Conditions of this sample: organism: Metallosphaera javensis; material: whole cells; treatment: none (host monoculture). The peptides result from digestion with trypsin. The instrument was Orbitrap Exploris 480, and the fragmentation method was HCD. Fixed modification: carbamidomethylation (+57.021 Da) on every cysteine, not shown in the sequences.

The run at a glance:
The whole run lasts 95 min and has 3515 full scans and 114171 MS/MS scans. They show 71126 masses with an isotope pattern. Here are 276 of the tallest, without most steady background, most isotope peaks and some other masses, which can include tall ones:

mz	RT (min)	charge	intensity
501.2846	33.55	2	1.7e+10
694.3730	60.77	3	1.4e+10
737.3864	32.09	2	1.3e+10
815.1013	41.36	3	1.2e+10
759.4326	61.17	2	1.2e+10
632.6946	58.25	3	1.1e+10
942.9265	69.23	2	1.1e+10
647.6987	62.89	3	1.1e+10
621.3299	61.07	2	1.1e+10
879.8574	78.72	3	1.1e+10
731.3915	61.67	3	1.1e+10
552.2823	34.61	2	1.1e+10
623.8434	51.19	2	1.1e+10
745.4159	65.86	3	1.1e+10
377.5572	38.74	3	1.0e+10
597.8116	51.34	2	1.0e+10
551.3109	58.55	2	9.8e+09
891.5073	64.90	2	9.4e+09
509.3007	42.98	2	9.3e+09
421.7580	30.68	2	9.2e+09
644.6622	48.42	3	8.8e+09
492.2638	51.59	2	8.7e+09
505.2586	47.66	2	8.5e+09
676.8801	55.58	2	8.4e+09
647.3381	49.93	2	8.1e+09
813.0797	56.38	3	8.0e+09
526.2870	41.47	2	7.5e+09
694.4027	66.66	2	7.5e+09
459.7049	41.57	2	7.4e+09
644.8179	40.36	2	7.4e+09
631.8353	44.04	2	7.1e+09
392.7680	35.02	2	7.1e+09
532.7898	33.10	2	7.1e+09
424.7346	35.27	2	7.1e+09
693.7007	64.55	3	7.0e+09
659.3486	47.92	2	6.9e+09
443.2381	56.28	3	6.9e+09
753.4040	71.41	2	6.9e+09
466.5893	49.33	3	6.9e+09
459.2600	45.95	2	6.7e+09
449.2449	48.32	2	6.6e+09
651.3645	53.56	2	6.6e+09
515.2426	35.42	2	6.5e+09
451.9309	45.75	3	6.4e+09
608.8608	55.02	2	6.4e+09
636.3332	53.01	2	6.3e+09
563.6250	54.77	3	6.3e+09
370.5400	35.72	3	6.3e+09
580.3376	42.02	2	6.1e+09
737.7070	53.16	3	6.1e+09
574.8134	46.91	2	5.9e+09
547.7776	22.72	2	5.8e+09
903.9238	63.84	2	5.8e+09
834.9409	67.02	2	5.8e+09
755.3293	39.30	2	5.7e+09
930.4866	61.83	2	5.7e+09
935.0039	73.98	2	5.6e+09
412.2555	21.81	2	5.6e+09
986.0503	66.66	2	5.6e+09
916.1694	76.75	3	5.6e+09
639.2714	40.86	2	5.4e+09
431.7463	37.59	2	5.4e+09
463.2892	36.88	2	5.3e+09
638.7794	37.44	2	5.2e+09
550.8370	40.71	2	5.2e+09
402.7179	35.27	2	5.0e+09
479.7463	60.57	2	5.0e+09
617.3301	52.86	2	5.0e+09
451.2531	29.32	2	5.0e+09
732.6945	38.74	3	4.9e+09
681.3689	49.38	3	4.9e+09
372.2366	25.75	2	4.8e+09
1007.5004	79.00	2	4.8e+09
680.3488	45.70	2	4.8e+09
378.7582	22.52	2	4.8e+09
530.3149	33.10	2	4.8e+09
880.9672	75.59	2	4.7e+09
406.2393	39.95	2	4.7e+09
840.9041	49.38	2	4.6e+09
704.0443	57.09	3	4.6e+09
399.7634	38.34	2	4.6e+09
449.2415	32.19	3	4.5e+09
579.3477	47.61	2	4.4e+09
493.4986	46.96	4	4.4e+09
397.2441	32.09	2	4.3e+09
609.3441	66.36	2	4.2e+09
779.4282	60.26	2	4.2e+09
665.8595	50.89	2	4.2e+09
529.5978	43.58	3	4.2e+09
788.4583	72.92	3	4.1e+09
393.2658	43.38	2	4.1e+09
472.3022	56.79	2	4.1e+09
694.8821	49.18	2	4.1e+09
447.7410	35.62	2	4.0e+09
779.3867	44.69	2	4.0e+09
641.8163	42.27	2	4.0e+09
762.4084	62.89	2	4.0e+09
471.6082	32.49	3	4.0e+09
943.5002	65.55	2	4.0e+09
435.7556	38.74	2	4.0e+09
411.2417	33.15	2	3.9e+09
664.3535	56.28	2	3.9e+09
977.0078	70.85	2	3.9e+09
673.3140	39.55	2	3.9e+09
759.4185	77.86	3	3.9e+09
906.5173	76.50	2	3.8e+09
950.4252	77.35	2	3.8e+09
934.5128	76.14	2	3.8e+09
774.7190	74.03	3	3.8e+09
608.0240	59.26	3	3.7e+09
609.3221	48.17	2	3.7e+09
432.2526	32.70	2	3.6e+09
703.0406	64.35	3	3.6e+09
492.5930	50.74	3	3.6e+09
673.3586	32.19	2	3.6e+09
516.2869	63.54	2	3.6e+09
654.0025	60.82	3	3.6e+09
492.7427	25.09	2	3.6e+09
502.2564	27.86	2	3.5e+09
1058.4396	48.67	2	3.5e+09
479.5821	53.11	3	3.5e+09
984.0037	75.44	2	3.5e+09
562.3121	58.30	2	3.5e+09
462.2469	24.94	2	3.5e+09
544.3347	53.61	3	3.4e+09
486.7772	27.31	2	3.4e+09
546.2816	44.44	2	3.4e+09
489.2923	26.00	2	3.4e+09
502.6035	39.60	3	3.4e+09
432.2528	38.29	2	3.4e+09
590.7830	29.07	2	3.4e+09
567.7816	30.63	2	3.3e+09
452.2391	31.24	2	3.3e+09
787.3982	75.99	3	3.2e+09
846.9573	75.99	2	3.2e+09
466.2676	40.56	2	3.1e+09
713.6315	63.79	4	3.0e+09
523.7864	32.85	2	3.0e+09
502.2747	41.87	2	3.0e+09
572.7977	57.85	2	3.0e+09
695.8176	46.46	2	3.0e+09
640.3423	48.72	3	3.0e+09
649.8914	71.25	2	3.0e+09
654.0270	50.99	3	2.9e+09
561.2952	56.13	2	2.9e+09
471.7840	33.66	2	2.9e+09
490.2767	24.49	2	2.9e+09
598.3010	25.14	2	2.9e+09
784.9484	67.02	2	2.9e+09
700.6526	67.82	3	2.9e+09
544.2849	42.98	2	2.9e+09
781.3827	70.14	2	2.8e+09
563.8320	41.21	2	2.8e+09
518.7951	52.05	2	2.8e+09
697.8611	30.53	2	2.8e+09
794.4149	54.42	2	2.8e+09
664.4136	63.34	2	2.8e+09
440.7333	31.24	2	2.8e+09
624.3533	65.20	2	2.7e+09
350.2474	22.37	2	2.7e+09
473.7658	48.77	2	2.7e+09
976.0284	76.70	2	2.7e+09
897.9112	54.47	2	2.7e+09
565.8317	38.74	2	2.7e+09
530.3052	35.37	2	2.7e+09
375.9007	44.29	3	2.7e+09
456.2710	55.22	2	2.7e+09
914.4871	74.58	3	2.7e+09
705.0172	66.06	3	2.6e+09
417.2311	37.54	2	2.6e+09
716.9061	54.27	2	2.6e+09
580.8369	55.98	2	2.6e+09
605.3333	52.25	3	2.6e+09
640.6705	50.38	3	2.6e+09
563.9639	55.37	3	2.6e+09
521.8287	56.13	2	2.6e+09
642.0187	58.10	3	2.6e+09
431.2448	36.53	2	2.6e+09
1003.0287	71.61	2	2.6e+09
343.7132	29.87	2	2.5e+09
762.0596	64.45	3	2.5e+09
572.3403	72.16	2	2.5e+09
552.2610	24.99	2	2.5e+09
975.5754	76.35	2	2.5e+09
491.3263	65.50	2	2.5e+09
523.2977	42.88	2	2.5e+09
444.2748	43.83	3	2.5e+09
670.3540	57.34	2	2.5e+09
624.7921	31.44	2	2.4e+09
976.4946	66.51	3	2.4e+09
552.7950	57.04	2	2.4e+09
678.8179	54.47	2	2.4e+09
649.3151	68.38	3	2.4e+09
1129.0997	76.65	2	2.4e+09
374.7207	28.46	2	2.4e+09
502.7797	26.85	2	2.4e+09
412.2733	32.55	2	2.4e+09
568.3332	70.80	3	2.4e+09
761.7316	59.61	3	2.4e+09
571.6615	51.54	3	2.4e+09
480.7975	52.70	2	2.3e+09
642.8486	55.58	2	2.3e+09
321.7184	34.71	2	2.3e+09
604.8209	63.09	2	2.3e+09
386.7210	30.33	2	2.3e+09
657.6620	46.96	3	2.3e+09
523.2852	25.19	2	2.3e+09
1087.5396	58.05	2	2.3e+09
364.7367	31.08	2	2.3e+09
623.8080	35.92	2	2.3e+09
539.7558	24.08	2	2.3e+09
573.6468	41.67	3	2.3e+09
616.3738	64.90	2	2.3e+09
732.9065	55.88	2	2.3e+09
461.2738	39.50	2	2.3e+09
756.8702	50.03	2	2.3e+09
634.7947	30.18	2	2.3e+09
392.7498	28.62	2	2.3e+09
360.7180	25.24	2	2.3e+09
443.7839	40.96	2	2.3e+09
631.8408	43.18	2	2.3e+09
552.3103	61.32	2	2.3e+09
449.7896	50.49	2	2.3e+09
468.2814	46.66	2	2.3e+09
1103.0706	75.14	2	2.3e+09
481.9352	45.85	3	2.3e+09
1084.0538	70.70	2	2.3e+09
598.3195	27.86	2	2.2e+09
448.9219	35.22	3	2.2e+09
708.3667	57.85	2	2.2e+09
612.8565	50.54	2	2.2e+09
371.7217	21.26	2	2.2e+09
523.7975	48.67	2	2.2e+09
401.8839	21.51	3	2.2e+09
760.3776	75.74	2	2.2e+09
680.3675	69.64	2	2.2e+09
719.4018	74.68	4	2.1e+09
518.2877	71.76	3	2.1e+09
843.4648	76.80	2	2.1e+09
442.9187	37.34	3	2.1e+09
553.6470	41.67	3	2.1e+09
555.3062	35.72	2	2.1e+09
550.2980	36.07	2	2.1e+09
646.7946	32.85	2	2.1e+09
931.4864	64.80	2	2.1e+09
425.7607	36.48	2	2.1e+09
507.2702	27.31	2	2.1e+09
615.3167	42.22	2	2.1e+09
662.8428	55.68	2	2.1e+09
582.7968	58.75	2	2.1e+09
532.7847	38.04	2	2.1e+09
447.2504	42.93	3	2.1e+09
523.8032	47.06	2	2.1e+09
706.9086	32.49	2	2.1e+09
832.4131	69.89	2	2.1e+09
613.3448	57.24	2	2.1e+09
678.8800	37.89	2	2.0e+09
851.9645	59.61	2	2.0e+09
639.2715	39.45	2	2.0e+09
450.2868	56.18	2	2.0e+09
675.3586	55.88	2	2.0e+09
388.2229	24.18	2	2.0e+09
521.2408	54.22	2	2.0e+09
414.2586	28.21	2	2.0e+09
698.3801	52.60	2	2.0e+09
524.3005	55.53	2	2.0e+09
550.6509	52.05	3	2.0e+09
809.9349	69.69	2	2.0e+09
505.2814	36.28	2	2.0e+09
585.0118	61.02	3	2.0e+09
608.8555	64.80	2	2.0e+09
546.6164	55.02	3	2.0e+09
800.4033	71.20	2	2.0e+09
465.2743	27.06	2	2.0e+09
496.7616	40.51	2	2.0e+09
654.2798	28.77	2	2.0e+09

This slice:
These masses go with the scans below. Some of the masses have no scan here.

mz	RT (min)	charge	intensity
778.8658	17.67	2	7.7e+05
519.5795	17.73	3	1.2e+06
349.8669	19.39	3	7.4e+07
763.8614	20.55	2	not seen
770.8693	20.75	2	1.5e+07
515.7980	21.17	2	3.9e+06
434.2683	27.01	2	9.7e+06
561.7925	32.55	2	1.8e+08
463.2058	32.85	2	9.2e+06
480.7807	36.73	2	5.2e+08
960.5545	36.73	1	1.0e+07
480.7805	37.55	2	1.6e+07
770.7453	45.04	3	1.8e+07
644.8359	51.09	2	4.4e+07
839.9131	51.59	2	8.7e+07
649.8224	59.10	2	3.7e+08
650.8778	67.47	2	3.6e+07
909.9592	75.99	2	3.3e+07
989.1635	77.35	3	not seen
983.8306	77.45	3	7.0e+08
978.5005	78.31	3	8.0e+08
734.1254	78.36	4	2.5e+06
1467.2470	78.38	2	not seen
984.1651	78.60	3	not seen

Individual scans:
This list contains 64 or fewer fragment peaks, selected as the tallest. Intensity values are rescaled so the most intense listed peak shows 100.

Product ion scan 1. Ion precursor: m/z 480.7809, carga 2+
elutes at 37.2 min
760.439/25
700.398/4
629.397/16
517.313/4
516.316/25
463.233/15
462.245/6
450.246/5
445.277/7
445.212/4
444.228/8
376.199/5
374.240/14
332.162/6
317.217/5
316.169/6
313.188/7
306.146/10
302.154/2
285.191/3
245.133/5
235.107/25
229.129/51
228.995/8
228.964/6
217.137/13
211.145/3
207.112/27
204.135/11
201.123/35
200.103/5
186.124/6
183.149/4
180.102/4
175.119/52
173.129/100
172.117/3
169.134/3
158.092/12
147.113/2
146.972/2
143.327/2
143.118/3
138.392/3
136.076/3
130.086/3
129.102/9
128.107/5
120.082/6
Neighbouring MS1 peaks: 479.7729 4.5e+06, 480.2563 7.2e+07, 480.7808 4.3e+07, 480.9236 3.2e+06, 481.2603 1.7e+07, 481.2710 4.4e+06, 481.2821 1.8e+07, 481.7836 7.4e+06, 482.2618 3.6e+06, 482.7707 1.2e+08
Proposed peptide: TVMIAAGIGK 99%
Annotation:
* 147.11 = y1+
* 204.14 = y2+
* 317.22 = y3+
* 374.24 = y4+
* 445.28 = y5+
* 516.32 = y6+
* 629.40 = y7+
* 760.44 = y8+
* 201.12 = b2+
* 332.16 = b3+
* 129.10 = y1-H2O+
* 130.09 = y1-NH3+
* 186.12 = y2-H2O+
* 173.13 = a2+
* 200.10 = int AAG
* 217.14 = int MI-CO
* 245.13 = int MI
* 313.19 = int IAAG
* 316.17 = int MIA

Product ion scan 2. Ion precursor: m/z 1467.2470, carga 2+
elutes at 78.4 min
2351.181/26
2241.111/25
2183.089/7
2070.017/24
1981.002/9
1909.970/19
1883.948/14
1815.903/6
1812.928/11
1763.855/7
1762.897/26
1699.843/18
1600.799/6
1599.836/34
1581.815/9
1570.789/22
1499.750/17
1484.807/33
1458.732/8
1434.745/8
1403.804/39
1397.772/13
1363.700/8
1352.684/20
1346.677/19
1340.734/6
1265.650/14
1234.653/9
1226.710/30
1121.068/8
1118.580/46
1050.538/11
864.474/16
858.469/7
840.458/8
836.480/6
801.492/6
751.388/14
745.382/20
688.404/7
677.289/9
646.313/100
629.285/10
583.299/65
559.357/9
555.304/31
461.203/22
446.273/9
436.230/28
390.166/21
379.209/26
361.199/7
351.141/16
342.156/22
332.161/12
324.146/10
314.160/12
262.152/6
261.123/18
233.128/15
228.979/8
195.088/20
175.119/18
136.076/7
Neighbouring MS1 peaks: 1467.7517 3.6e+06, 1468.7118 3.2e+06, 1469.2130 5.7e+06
Proposed peptide: LQHGFPALGEALEAFSFPYLVPGWMR 99%
Annotation:
* 175.12 = y1+
* 646.31 = y5+
* 745.38 = y6+
* 858.47 = y7+
* 1118.58 = y9+
* 1265.65 = y10+
* 1352.68 = y11+
* 1499.75 = y12+
* 1570.79 = y13+
* 1699.84 = y14+
* 1812.93 = y15+
* 1883.95 = y16+
* 2070.02 = y18+
* 2183.09 = y19+
* 2351.18 = y21+
* 1346.68 = y24++
* 379.21 = b3+
* 436.23 = b4+
* 583.30 = b5+
* 751.39 = b7+
* 864.47 = b8+
* 1050.54 = b10+
* 1234.65 = b12+
* 1363.70 = b13+
* 1434.75 = b14+
* 1581.82 = b15+
* 1815.90 = b17+
* 629.29 = y5-NH3+
* 361.20 = b3-H2O+
* 555.30 = a5+
* 836.48 = a8+
* 1458.73 = parent-NH3++
* 195.09 = int HG
* 233.13 = int PY-CO
* 261.12 = int PY
* 332.16 = int SFP
* 342.16 = int HGF
* 136.08 = immonium Y

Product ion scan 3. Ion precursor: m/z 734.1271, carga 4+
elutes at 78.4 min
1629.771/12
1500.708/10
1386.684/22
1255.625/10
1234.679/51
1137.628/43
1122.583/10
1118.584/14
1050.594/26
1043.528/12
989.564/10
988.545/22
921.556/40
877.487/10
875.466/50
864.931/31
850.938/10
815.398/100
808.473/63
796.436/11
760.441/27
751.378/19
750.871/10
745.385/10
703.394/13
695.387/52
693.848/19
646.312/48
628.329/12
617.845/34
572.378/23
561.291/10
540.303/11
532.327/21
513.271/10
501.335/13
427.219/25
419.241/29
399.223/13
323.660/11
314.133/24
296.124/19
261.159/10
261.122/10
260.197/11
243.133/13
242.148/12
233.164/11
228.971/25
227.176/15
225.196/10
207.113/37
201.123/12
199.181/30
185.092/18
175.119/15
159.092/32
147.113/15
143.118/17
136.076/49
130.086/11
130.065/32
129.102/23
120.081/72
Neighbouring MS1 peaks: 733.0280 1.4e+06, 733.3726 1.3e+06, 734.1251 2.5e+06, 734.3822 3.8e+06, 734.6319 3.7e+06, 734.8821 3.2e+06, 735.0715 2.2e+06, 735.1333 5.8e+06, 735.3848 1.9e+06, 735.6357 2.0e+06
Same neutral mass as scan 2, at another charge and at about the same time. Shared peaks include scan 2's b7+, b12+, y1+, y5+, y6+ and y9+.
Proposed peptide: LQHGFPALGEALEAFSFPYLVPGWMR 90%
Annotation:
* 175.12 = y1+
* 646.31 = y5+
* 323.66 = y5++
* 745.39 = y6+
* 1118.58 = y9+
* 242.15 = b2+
* 751.38 = b7+
* 561.29 = b11++
* 1234.68 = b12+
* 617.85 = b12++
* 120.08 = immonium F
* 136.08 = immonium Y
* 159.09 = immonium W

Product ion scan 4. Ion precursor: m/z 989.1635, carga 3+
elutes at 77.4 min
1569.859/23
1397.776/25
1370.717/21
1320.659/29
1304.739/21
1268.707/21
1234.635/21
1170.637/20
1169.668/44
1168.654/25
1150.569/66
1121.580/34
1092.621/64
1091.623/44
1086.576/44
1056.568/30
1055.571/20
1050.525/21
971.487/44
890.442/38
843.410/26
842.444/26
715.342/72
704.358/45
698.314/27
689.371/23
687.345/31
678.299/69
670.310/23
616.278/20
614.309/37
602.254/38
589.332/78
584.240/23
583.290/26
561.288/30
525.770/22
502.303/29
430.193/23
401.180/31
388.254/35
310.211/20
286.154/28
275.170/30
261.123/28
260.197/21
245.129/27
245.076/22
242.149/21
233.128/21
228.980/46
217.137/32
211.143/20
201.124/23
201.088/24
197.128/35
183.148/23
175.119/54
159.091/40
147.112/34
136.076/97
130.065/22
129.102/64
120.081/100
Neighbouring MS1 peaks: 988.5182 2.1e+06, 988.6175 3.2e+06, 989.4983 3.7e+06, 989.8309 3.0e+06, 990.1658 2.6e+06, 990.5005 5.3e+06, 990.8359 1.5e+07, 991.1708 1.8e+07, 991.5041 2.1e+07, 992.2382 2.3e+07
Proposed peptide: LQHGFPALGEALEAFSFPYLVP(ox)GWM(ox)R 20%; LQHGFPALGEALEAFSFPYLVP(ox)GW(ox)MR 10%; LQHGFPALGEALEAFSFPYLVPGW(ox)M(ox)R 10%; none of these 60%
Too few site-determining ions to place the modification firmly.
Annotation (first sequence):
* 175.12 = y1+
* 678.30 = y5+
* 890.44 = y7+
* 1150.57 = y9+
* 242.15 = b2+
* 583.29 = b5+
* 1050.53 = b10+
* 525.77 = b10++
* 1121.58 = b11+
* 561.29 = b11++
* 1234.64 = b12+
* 1320.66 = y11-CH4SO+
* 120.08 = immonium F
* 136.08 = immonium Y
* 159.09 = immonium W

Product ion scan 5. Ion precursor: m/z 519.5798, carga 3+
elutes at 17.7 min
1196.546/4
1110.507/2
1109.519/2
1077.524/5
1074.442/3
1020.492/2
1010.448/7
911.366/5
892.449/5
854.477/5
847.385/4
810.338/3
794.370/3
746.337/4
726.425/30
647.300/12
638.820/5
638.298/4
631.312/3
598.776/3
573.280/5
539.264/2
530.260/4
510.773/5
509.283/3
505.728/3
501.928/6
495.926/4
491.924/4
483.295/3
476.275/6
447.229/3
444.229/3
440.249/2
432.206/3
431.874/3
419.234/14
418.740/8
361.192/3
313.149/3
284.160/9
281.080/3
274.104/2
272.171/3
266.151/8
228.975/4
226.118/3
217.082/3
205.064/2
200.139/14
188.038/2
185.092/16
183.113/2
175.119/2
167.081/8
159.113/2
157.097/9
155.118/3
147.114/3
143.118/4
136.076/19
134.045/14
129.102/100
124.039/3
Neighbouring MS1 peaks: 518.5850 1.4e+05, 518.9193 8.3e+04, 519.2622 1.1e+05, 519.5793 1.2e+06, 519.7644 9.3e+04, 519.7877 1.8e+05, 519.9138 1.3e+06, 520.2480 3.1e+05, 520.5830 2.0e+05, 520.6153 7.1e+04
Proposed peptide: AKPSVYTSK(me)DQGM(ox)D 25%; AKPSVYTSKD(me)QGM(ox)D 15%; none of these 60%
Too few site-determining ions to place the modification firmly.
Annotation (first sequence):
* 134.05 = y1+
* 281.08 = y2+
* 810.34 = y7+
* 911.37 = y8+
* 1074.44 = y9+
* 200.14 = b2+
* 483.30 = b5+
* 638.82 = b12++
* 217.08 = y2-CH4SO+
* 274.10 = y3-CH4SO+
* 746.34 = y7-CH4SO+
* 847.39 = y8-CH4SO+
* 1010.45 = y9-CH4SO+
* 1196.55 = y11-CH4SO+
* 183.11 = b2-NH3+
* 136.08 = immonium Y

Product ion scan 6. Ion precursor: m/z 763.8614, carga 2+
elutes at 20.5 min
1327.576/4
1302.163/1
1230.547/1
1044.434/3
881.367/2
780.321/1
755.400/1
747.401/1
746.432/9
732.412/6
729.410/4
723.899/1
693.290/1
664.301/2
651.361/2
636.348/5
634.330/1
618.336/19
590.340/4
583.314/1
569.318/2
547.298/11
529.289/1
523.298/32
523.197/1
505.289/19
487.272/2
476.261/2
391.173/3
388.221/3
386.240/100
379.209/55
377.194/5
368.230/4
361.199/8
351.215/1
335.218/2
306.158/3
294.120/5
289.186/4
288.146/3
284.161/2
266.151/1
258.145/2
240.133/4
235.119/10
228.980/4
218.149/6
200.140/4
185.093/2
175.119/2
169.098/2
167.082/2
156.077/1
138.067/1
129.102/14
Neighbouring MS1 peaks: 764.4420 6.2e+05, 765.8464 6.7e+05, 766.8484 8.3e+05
Proposed peptide: AKPSVYTSKDQGMD 90%
Annotation:
* 693.29 = y6+
* 780.32 = y7+
* 881.37 = y8+
* 1044.43 = y9+
* 1230.55 = y11+
* 1327.58 = y12+
* 664.30 = y12++
* 200.14 = b2+
* 747.40 = b7+

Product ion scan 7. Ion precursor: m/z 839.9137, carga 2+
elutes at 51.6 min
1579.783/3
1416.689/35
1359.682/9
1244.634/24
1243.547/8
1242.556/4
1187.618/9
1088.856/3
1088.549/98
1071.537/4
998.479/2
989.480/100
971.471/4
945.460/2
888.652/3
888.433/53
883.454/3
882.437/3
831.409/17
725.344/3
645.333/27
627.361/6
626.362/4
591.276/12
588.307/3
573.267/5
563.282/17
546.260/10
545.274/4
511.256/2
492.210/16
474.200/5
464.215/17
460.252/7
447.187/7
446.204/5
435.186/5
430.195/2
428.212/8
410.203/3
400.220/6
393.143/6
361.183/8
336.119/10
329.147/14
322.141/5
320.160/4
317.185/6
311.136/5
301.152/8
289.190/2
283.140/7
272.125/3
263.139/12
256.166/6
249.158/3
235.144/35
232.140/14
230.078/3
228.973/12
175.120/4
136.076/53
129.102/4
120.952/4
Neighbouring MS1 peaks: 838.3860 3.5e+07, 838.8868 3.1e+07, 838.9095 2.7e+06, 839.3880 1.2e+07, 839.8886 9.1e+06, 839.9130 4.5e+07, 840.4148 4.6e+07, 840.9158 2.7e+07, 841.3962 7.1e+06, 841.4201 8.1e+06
Proposed peptide: VYGDGVVTGWGQVEGR 99%
Annotation:
* 175.12 = y1+
* 232.14 = y2+
* 361.18 = y3+
* 460.25 = y4+
* 588.31 = y5+
* 645.33 = y6+
* 831.41 = y7+
* 888.43 = y8+
* 989.48 = y9+
* 1088.55 = y10+
* 1187.62 = y11+
* 1244.63 = y12+
* 1359.68 = y13+
* 1416.69 = y14+
* 263.14 = b2+
* 320.16 = b3+
* 435.19 = b4+
* 492.21 = b5+
* 591.28 = b6+
* 971.47 = y9-H2O+
* 474.20 = b5-H2O+
* 573.27 = b6-H2O+
* 235.14 = a2+
* 464.22 = a5+
* 563.28 = a6+
* 230.08 = int GDG
* 256.17 = int GVV
* 272.13 = int DGV
* 329.15 = int GDGV
* 336.12 = int YGD
* 393.14 = int YGDG
* 136.08 = immonium Y

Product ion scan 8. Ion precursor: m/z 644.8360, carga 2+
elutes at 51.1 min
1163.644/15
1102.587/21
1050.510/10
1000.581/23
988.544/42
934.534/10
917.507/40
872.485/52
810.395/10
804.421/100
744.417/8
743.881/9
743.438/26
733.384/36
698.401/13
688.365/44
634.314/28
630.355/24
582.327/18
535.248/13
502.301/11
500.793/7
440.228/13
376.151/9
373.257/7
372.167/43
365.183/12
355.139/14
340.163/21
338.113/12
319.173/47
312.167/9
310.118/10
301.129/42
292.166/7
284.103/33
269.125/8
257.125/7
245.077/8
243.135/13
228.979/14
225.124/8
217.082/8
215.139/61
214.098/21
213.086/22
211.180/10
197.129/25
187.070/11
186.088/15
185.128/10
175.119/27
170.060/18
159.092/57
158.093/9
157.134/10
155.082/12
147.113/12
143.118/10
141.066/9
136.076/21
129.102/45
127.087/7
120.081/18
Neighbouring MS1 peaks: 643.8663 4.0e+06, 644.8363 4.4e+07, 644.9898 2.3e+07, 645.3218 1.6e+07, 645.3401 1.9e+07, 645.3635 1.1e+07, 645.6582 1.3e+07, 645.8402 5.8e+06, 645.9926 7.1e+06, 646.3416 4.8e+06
Proposed peptide: WNAIAVVTDGSR 99%
Annotation:
* 175.12 = y1+
* 319.17 = y3+
* 535.25 = y5+
* 634.31 = y6+
* 733.38 = y7+
* 804.42 = y8+
* 917.51 = y9+
* 988.54 = y10+
* 1102.59 = y11+
* 301.13 = b2+
* 372.17 = b3+
* 158.09 = y1-NH3+
* 284.10 = b2-NH3+
* 355.14 = b3-NH3+
* 157.13 = int AI-CO
* 185.13 = int AI
* 186.09 = int NA
* 217.08 = int TD
* 159.09 = immonium W

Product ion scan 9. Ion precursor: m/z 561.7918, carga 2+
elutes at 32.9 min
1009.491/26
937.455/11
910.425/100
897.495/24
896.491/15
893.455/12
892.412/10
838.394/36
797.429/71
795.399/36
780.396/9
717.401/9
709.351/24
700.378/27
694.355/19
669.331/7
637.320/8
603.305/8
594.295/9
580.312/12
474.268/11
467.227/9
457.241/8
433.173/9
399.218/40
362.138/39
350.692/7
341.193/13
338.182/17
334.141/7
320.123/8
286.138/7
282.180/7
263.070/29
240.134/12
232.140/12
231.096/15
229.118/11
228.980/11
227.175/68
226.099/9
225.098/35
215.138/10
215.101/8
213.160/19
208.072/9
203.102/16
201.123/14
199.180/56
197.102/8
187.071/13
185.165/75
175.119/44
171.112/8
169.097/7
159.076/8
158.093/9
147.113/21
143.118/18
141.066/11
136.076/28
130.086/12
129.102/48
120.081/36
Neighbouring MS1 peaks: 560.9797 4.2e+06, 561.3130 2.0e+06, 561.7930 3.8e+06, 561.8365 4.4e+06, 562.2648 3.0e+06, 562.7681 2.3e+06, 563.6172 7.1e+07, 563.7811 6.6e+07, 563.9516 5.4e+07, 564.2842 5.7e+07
Proposed peptide: IVDTGYGIER 99%
Annotation:
* 175.12 = y1+
* 474.27 = y4+
* 694.36 = y6+
* 795.40 = y7+
* 910.43 = y8+
* 1009.49 = y9+
* 213.16 = b2+
* 158.09 = y1-NH3+
* 457.24 = y4-NH3+
* 892.41 = y8-H2O+
* 185.17 = a2+
* 136.08 = immonium Y
Probable second peptide in the scan: ADVEEIEYR, 2+, precursor 562.27. Ions: b2+ 187.07, b3+ 286.14, y2+ 338.18, y3+ 467.23, y4+ 580.31, y5+ 709.35, y6+ 838.39

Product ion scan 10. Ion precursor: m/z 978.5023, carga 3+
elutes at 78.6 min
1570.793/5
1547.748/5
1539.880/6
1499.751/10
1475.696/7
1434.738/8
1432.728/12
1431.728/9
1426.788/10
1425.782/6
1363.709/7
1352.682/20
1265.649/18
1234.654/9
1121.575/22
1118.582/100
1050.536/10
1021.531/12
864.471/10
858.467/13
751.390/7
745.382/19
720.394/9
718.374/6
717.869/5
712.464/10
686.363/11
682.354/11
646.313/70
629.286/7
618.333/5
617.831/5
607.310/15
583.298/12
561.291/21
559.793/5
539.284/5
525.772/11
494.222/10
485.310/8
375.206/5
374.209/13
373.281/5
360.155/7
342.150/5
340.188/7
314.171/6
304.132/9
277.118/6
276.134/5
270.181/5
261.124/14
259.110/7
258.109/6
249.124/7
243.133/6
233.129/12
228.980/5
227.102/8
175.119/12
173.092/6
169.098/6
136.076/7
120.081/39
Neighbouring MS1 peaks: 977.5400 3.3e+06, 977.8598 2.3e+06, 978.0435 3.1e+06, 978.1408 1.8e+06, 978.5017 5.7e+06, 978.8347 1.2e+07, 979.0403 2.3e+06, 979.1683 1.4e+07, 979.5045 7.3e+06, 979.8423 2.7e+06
Same neutral mass as scan 2, at another charge and at about the same time. The peaks in common include scan 2's y5+, y6+, y7+, y9+, y10+, y11+, y12+ and y13+.
Proposed peptide: LQHGFPALGEALEAFSFPYLVPGWMR 99%
Annotation:
* 175.12 = y1+
* 646.31 = y5+
* 745.38 = y6+
* 858.47 = y7+
* 1021.53 = y8+
* 1118.58 = y9+
* 559.79 = y9++
* 1265.65 = y10+
* 1352.68 = y11+
* 1499.75 = y12+
* 1570.79 = y13+
* 583.30 = b5+
* 751.39 = b7+
* 864.47 = b8+
* 1050.54 = b10+
* 525.77 = b10++
* 1121.58 = b11+
* 561.29 = b11++
* 1234.65 = b12+
* 617.83 = b12++
* 1363.71 = b13+
* 682.35 = b13++
* 1434.74 = b14+
* 717.87 = b14++
* 629.29 = y5-NH3+
* 169.10 = int PA
* 233.13 = int PY-CO
* 243.13 = int LE
* 258.11 = int GEA
* 261.12 = int PY
* 314.17 = int EAL
* 374.21 = int PYL
* 539.28 = int PALGEA
* 120.08 = immonium F
* 136.08 = immonium Y
* 618.33 = b12++ isotope
* 718.37 = b14++ isotope

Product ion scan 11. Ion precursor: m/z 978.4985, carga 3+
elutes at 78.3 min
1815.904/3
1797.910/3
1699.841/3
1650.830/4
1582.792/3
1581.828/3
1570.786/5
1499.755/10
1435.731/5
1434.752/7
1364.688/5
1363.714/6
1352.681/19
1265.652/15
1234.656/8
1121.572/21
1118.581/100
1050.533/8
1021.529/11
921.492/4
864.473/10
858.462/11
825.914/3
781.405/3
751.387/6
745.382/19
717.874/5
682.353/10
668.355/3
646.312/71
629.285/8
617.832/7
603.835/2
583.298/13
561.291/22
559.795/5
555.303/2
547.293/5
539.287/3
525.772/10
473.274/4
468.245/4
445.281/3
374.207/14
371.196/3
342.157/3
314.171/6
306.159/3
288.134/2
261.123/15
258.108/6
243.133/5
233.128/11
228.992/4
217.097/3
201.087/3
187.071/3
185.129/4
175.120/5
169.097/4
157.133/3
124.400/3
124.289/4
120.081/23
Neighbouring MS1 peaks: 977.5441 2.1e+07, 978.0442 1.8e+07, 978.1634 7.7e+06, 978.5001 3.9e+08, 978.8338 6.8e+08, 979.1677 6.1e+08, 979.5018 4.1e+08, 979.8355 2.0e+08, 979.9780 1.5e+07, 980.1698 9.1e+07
The same neutral mass as scan 3, in a different charge state and at about the same time. Recurring here: scan 3's b7+, b11++, b12+, b12++, y1+, y5+, y6+ and y9+.
Proposed peptide: LQHGFPALGEALEAFSFPYLVPGWMR 99%
Annotation:
* 175.12 = y1+
* 306.16 = y2+
* 646.31 = y5+
* 745.38 = y6+
* 858.46 = y7+
* 1021.53 = y8+
* 1118.58 = y9+
* 559.80 = y9++
* 1265.65 = y10+
* 1352.68 = y11+
* 1499.76 = y12+
* 1570.79 = y13+
* 1699.84 = y14+
* 583.30 = b5+
* 751.39 = b7+
* 864.47 = b8+
* 921.49 = b9+
* 1050.53 = b10+
* 525.77 = b10++
* 1121.57 = b11+
* 561.29 = b11++
* 1234.66 = b12+
* 617.83 = b12++
* 682.35 = b13++
* 717.87 = b14++
* 1815.90 = b17+
* 629.29 = y5-NH3+
* 1650.83 = b16-H2O+
* 825.91 = b16-H2O++
* 1797.91 = b17-H2O+
* 555.30 = a5+
* 157.13 = int AL-CO
* 169.10 = int PA
* 185.13 = int AL
* 187.07 = int GE
* 201.09 = int EA
* 233.13 = int PY-CO
* 243.13 = int LE
* 258.11 = int GEA
* 261.12 = int PY
* 314.17 = int EAL
* 342.16 = int HGF
* 374.21 = int PYL
* 468.25 = int PALGE
* 473.27 = int PYLV
* 120.08 = immonium F

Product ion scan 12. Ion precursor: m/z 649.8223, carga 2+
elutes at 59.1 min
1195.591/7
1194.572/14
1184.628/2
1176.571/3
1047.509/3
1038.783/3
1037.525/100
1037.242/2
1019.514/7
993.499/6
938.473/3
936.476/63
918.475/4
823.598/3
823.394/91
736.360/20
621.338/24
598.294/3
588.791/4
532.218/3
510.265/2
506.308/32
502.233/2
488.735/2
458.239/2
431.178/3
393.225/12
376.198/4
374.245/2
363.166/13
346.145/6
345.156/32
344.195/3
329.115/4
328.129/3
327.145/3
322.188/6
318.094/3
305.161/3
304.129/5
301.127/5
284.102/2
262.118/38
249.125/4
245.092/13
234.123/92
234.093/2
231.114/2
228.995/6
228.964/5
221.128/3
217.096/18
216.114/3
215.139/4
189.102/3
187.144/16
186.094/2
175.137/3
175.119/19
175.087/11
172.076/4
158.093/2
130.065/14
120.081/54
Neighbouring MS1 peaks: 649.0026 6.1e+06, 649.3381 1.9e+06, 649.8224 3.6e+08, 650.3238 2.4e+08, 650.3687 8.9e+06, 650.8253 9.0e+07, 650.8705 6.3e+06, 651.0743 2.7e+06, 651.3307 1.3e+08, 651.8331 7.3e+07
Proposed peptide: unidentified

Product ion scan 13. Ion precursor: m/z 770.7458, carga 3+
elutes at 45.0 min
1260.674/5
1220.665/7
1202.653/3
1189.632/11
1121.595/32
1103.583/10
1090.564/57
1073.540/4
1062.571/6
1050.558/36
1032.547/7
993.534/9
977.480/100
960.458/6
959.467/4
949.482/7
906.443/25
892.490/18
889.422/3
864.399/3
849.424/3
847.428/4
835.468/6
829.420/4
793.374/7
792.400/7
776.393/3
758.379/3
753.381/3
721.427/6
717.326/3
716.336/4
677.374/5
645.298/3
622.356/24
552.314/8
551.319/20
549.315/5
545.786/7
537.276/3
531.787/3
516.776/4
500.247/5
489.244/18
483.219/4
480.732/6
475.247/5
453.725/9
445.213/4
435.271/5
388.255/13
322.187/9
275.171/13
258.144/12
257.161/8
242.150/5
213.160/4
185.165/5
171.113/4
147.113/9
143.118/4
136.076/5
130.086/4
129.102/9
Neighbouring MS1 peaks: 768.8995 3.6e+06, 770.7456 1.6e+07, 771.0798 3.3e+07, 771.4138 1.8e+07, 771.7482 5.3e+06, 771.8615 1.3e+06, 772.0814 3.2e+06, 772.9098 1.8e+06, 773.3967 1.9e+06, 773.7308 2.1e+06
Proposed peptide: DFYVKGGGVPVLVAVHQNHSGK with an M+2 precursor 50%; DFYVKGGGVPVVLAVHQNHSGK with an M+2 precursor 10%; none of these 40%
Two adjacent residues could be the other way round.
Annotation (first sequence):
* 147.11 = y1+
* 906.44 = y8+
* 453.73 = y8++
* 977.48 = y9+
* 489.24 = y9++
* 1189.63 = y11+
* 892.49 = y18++
* 129.10 = y1-H2O+
* 130.09 = y1-NH3+
* 889.42 = y8-NH3+
* 445.21 = y8-NH3++
* 959.47 = y9-H2O+
* 960.46 = y9-NH3+
* 480.73 = y9-NH3++
* 136.08 = immonium Y

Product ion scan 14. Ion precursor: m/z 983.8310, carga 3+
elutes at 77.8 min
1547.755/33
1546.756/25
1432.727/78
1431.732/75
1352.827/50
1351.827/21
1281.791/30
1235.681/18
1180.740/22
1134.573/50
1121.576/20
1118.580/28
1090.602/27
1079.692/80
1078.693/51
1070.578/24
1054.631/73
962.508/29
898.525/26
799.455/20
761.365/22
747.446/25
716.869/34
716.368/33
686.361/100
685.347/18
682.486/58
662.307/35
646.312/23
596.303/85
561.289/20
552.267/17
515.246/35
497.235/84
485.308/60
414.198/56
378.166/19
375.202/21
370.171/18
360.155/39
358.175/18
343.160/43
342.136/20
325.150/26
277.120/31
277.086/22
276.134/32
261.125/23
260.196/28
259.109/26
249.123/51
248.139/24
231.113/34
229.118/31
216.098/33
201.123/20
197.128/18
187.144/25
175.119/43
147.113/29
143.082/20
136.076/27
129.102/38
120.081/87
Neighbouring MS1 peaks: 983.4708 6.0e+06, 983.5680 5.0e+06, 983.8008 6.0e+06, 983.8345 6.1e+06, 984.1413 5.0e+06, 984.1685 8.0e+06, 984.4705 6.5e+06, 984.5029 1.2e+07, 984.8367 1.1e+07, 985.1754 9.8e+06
Relative to scan 10, this peptide measures about 15.99 Da heavier. Recurring here: scan 10's b11+, b11++ and y1+. Moved by the same mass: scan 10's y5+ to 662.31, y9+ to 1134.57.
Proposed peptide: LQHGFPALGEALEAFSFPYLVPGWM(ox)R 60%; none of these 40%
Annotation:
* 175.12 = y1+
* 662.31 = y5+
* 1134.57 = y9+
* 1121.58 = b11+
* 561.29 = b11++
* 1070.58 = y9-CH4SO+
* 120.08 = immonium F
* 136.08 = immonium Y

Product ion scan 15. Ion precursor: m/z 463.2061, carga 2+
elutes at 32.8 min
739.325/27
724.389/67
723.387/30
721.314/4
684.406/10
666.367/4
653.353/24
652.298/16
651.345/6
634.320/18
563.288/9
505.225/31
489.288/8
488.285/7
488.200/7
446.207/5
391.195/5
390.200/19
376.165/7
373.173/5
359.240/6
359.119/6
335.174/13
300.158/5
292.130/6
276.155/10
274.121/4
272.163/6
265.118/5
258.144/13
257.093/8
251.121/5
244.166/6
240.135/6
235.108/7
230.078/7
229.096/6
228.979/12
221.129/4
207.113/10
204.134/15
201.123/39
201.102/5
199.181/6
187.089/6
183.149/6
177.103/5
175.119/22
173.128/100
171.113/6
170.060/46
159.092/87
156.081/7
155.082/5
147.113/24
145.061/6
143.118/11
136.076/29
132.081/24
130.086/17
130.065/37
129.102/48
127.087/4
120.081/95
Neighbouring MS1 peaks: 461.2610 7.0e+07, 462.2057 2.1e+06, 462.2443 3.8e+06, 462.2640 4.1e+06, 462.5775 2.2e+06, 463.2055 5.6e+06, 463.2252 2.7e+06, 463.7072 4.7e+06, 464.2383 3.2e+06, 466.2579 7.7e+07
Proposed peptide: WSFDNEK 99%
Annotation:
* 147.11 = y1+
* 276.16 = y2+
* 390.20 = y3+
* 505.23 = y4+
* 652.30 = y5+
* 739.33 = y6+
* 274.12 = b2+
* 129.10 = y1-H2O+
* 130.09 = y1-NH3+
* 258.14 = y2-H2O+
* 373.17 = y3-NH3+
* 488.20 = y4-NH3+
* 721.31 = y6-H2O+
* 359.12 = int DNE
* 120.08 = immonium F
* 159.09 = immonium W
Probable second peptide in the scan: SLAYEIAR, 2+, precursor 461.75. Ions: y1+ 175.12, b2+ 201.12, b3+ 272.16, y3+ 359.24, y4+ 488.29, y5+ 651.35

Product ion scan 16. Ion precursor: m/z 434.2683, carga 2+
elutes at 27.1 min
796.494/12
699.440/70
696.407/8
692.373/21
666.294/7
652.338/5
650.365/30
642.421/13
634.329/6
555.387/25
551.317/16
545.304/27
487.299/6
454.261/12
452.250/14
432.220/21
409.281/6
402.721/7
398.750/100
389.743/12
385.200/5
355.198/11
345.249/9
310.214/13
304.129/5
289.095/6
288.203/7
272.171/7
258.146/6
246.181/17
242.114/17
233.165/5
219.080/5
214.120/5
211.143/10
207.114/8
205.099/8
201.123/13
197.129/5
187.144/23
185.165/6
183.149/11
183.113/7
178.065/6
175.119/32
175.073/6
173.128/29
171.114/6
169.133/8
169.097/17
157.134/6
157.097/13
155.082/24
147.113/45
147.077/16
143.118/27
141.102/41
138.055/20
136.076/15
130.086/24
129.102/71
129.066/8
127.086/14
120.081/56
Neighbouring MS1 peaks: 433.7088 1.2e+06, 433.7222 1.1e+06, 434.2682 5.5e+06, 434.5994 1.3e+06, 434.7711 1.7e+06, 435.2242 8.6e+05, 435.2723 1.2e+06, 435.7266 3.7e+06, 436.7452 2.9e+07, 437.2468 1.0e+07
Proposed peptide: APGSPIVVK 99%
Annotation:
* 147.11 = y1+
* 246.18 = y2+
* 345.25 = y3+
* 555.39 = y5+
* 642.42 = y6+
* 699.44 = y7+
* 796.49 = y8+
* 398.75 = y8++
* 169.10 = b2+
* 129.10 = y1-H2O+
* 130.09 = y1-NH3+
* 389.74 = y8-H2O++
* 141.10 = a2+
* 242.11 = int PGS
* 310.21 = int PIV
* 355.20 = int GSPI
* 409.28 = int PIVV
* 452.25 = int PGSPI
* 551.32 = int PGSPIV

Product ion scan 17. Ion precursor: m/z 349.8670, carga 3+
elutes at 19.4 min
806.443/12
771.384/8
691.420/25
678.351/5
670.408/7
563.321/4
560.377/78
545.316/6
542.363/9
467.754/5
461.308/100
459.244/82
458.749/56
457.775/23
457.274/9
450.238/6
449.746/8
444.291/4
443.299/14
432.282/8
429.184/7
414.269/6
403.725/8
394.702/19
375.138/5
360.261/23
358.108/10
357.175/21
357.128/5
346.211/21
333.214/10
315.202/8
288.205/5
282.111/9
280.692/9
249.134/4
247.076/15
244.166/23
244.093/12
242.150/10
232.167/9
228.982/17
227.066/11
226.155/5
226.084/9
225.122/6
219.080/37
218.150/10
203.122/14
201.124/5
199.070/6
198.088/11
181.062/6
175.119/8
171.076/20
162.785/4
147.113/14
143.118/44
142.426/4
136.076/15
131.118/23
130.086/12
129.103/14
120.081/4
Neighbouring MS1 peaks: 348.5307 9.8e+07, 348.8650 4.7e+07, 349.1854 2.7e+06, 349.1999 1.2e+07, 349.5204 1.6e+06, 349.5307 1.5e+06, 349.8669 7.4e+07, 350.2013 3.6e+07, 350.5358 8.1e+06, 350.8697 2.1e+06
Proposed peptide: LQLM(ox)NTIAK 65%; none of these 35%
Annotation:
* 147.11 = y1+
* 218.15 = y2+
* 432.28 = y4+
* 806.44 = y7+
* 403.73 = y7++
* 467.75 = y8++
* 242.15 = b2+
* 129.10 = y1-H2O+
* 130.09 = y1-NH3+
* 201.12 = y2-NH3+
* 414.27 = y4-H2O+
* 458.75 = y8-H2O++
* 459.24 = y8-NH3++
* 225.12 = b2-NH3+

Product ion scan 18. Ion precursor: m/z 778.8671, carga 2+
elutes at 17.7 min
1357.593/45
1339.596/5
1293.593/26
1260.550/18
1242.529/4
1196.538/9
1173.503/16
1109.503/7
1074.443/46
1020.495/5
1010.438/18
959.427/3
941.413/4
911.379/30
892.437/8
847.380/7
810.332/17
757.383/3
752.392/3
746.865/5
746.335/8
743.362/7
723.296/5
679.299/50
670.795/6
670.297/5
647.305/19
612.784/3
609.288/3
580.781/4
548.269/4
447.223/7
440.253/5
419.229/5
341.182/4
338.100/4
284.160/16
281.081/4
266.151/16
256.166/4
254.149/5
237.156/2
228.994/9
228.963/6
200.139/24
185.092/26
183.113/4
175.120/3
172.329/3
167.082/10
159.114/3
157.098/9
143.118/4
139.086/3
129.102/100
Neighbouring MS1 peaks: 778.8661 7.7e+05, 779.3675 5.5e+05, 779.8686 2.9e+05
Relative to scan 6, the neutral mass is about 30.01 Da heavier. Shared peaks include that scan's b2+. Shifted by that mass: that scan's y6+ to 723.30, y7+ to 810.33, y8+ to 911.38, y9+ to 1074.44, y11+ to 1260.55.
Proposed peptide: AKPSVYTSK(me)DQGM(ox)D 55%; AKPSVYTSKD(me)QGM(ox)D 35%; none of these 10%
Too few site-determining ions to place the modification firmly.
Annotation (first sequence):
* 281.08 = y2+
* 338.10 = y3+
* 723.30 = y6+
* 810.33 = y7+
* 911.38 = y8+
* 1074.44 = y9+
* 1173.50 = y10+
* 1260.55 = y11+
* 1357.59 = y12+
* 679.30 = y12++
* 743.36 = y13++
* 200.14 = b2+
* 746.34 = y7-CH4SO+
* 847.38 = y8-CH4SO+
* 1010.44 = y9-CH4SO+
* 1196.54 = y11-CH4SO+
* 1242.53 = y11-H2O+
* 1293.59 = y12-CH4SO+
* 1339.60 = y12-H2O+
* 647.31 = y12-CH4SO++
* 670.30 = y12-H2O++
* 670.80 = y12-NH3++
* 183.11 = b2-NH3+
* 746.87 = parent-CH4SO++
* 157.10 = int PS-CO
* 167.08 = int PS-H2O
* 185.09 = int PS
* 266.15 = int PSV-H2O
* 284.16 = int PSV
* 447.22 = int PSVY
* 548.27 = int PSVYT

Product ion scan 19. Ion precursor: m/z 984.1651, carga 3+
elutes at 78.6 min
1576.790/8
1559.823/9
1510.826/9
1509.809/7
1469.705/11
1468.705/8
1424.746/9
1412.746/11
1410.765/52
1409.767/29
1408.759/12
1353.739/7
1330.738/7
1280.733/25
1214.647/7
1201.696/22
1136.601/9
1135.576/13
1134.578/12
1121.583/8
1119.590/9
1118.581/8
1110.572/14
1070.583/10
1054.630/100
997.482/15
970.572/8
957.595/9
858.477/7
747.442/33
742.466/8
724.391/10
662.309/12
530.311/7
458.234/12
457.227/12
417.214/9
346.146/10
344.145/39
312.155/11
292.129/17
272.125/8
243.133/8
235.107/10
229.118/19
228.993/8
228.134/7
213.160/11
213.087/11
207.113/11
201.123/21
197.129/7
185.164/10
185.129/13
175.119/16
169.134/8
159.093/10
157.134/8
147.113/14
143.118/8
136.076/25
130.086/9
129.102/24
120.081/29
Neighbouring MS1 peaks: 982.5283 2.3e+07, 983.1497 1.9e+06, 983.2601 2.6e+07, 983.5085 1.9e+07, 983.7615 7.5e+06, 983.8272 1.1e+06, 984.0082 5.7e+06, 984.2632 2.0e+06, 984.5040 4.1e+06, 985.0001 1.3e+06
Proposed peptide: LQHGFPALGEALEAFSFPYLVPGWM(ox)R with an M+1 precursor 20%; LQHGFPALGEALEAFSFPYLVP(ox)GWMR with an M+1 precursor 20%; LQHGFPALGEALEAFSFPYLVPGW(ox)MR with an M+1 precursor 10%; EAVGDNVDILIEHHGRFNANSAIM(ox)IAK 10%; none of these 40%
Annotation (first sequence):
* 175.12 = y1+
* 662.31 = y5+
* 1134.58 = y9+
* 1135.58 = y20++
* 1121.58 = b11+
* 1070.58 = y9-CH4SO+
* 120.08 = immonium F
* 136.08 = immonium Y
* 159.09 = immonium W

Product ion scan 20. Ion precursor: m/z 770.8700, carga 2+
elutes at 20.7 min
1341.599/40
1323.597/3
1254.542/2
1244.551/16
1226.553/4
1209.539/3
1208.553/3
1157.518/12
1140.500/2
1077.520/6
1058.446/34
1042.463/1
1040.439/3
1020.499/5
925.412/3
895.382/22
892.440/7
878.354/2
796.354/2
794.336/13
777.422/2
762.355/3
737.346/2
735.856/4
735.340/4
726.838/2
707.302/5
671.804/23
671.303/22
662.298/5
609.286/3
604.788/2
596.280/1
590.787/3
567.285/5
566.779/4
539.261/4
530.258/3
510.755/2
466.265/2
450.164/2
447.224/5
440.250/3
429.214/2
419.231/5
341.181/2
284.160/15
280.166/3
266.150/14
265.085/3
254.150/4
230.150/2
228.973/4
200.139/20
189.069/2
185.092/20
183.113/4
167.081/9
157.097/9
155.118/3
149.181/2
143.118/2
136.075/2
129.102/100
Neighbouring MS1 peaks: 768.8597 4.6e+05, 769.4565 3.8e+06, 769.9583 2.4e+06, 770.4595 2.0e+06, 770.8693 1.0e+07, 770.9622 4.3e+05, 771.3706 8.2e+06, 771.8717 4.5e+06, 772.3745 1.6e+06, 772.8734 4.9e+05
Relative to scan 6, this peptide measures about 14.02 Da heavier. The peaks in common include scan 6's b2+. Shifted by that mass: scan 6's y6+ to 707.30, y7+ to 794.34, y8+ to 895.38, y9+ to 1058.45, y11+ to 1244.55.
Proposed peptide: AKPSVYTSK(me)DQGMD 55%; AKPSVYTSKD(me)QGMD 35%
Too few site-determining ions to place the modification firmly.
Annotation (first sequence):
* 265.09 = y2+
* 450.16 = y4+
* 707.30 = y6+
* 794.34 = y7+
* 895.38 = y8+
* 1058.45 = y9+
* 1157.52 = y10+
* 1244.55 = y11+
* 1341.60 = y12+
* 671.30 = y12++
* 200.14 = b2+
* 878.35 = y8-NH3+
* 1040.44 = y9-H2O+
* 1323.60 = y12-H2O+
* 662.30 = y12-H2O++
* 726.84 = y13-NH3++
* 183.11 = b2-NH3+
* 280.17 = b3-NH3+
* 466.27 = b5-NH3+
* 762.36 = parent-NH3++
* 157.10 = int PS-CO
* 167.08 = int PS-H2O
* 185.09 = int PS
* 189.07 = int GM
* 230.15 = int SK(me)
* 266.15 = int PSV-H2O
* 284.16 = int PSV
* 447.22 = int PSVY
* 136.08 = immonium Y
* 671.80 = y12++ isotope

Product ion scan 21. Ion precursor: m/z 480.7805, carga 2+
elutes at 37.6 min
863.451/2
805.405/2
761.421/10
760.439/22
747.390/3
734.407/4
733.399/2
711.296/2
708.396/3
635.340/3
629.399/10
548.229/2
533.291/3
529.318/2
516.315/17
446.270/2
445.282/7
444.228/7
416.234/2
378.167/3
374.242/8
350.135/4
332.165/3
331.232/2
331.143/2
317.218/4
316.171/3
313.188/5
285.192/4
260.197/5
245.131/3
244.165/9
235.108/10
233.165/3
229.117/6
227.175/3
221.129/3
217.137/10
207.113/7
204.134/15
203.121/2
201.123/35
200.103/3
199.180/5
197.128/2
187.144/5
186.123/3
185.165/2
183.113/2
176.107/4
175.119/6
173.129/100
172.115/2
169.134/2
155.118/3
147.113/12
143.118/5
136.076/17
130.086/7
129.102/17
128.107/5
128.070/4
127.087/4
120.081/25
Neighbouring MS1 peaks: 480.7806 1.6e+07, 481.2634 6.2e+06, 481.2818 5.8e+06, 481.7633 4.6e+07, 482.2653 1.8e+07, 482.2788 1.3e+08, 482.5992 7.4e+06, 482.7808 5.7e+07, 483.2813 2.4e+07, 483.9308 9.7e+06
Same precursor as scan 1 and at about the same time. The peaks in common include that scan's y1+, y2+, y3+, y4+, y5+, y6+, y7+ and y8+.
Proposed peptide: TVMIAAGIGK 99%
Annotation:
* 147.11 = y1+
* 204.13 = y2+
* 317.22 = y3+
* 374.24 = y4+
* 445.28 = y5+
* 516.32 = y6+
* 629.40 = y7+
* 760.44 = y8+
* 201.12 = b2+
* 332.17 = b3+
* 129.10 = y1-H2O+
* 130.09 = y1-NH3+
* 186.12 = y2-H2O+
* 183.11 = b2-H2O+
* 173.13 = a2+
* 200.10 = int AAG
* 217.14 = int MI-CO
* 245.13 = int MI
* 313.19 = int IAAG
* 316.17 = int MIA

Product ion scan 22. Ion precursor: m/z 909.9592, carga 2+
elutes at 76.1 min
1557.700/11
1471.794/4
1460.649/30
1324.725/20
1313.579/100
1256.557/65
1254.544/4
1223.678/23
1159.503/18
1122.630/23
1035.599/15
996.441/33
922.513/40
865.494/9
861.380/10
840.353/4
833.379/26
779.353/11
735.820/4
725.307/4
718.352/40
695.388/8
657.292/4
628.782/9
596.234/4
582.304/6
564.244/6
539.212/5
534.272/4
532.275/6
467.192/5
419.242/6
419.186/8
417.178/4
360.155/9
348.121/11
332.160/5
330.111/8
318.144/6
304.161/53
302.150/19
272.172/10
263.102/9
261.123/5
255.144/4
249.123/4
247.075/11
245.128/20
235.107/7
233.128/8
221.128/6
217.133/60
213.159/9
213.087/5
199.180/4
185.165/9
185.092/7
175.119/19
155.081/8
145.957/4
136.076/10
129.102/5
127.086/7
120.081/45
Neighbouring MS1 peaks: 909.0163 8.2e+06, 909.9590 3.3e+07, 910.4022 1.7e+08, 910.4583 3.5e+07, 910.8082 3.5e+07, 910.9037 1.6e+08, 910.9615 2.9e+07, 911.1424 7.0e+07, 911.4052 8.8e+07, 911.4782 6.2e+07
Proposed peptide: none found

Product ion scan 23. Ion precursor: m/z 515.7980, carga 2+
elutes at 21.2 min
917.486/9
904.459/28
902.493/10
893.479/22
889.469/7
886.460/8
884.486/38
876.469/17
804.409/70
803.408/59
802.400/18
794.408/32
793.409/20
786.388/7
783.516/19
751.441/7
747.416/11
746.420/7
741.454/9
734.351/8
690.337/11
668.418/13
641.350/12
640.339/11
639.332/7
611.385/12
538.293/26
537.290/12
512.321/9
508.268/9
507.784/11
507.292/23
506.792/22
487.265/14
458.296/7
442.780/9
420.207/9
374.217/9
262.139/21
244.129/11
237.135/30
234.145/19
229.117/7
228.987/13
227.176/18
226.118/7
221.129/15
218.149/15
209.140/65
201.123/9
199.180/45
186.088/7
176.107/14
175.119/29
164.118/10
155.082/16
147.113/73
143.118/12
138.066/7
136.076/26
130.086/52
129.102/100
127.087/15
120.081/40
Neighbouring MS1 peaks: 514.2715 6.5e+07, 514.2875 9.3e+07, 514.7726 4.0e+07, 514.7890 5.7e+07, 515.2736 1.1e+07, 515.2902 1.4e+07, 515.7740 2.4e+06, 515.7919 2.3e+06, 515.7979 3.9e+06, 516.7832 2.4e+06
Proposed peptide: LREIVGTDK 99%
Annotation:
* 147.11 = y1+
* 262.14 = y2+
* 420.21 = y4+
* 512.32 = b4+
* 611.39 = b5+
* 668.42 = b6+
* 884.49 = b8+
* 129.10 = y1-H2O+
* 130.09 = y1-NH3+
* 244.13 = y2-H2O+
* 751.44 = b7-H2O+
* 506.79 = parent-H2O++
* 507.29 = parent-NH3++

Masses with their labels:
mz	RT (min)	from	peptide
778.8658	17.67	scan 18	AKPSVYTSK(me)DQGM(ox)D (site uncertain)
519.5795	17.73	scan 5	AKPSVYTSK(me)DQGM(ox)D (only a guess)
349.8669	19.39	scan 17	LQLM(ox)NTIAK (uncertain)
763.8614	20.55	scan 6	AKPSVYTSKDQGMD
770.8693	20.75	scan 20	AKPSVYTSK(me)DQGMD (site uncertain)
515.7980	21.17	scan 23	LREIVGTDK
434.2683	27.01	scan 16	APGSPIVVK
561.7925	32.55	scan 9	IVDTGYGIER
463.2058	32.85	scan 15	WSFDNEK
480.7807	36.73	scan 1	TVMIAAGIGK
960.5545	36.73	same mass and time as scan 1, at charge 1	TVMIAAGIGK
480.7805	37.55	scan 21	TVMIAAGIGK
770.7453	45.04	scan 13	DFYVKGGGVPVLVAVHQNHSGK with an M+2 precursor (only a guess)
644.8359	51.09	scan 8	WNAIAVVTDGSR
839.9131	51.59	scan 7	VYGDGVVTGWGQVEGR
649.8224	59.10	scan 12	unassigned
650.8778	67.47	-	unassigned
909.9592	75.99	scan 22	unassigned
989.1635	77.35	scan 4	LQHGFPALGEALEAFSFPYLVP(ox)GWM(ox)R (only a guess)
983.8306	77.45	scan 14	LQHGFPALGEALEAFSFPYLVPGWM(ox)R (uncertain)
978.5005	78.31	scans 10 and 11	LQHGFPALGEALEAFSFPYLVPGWMR
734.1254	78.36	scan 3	LQHGFPALGEALEAFSFPYLVPGWMR
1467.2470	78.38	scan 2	LQHGFPALGEALEAFSFPYLVPGWMR
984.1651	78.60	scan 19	LQHGFPALGEALEAFSFPYLVPGWM(ox)R with an M+1 precursor (only a guess)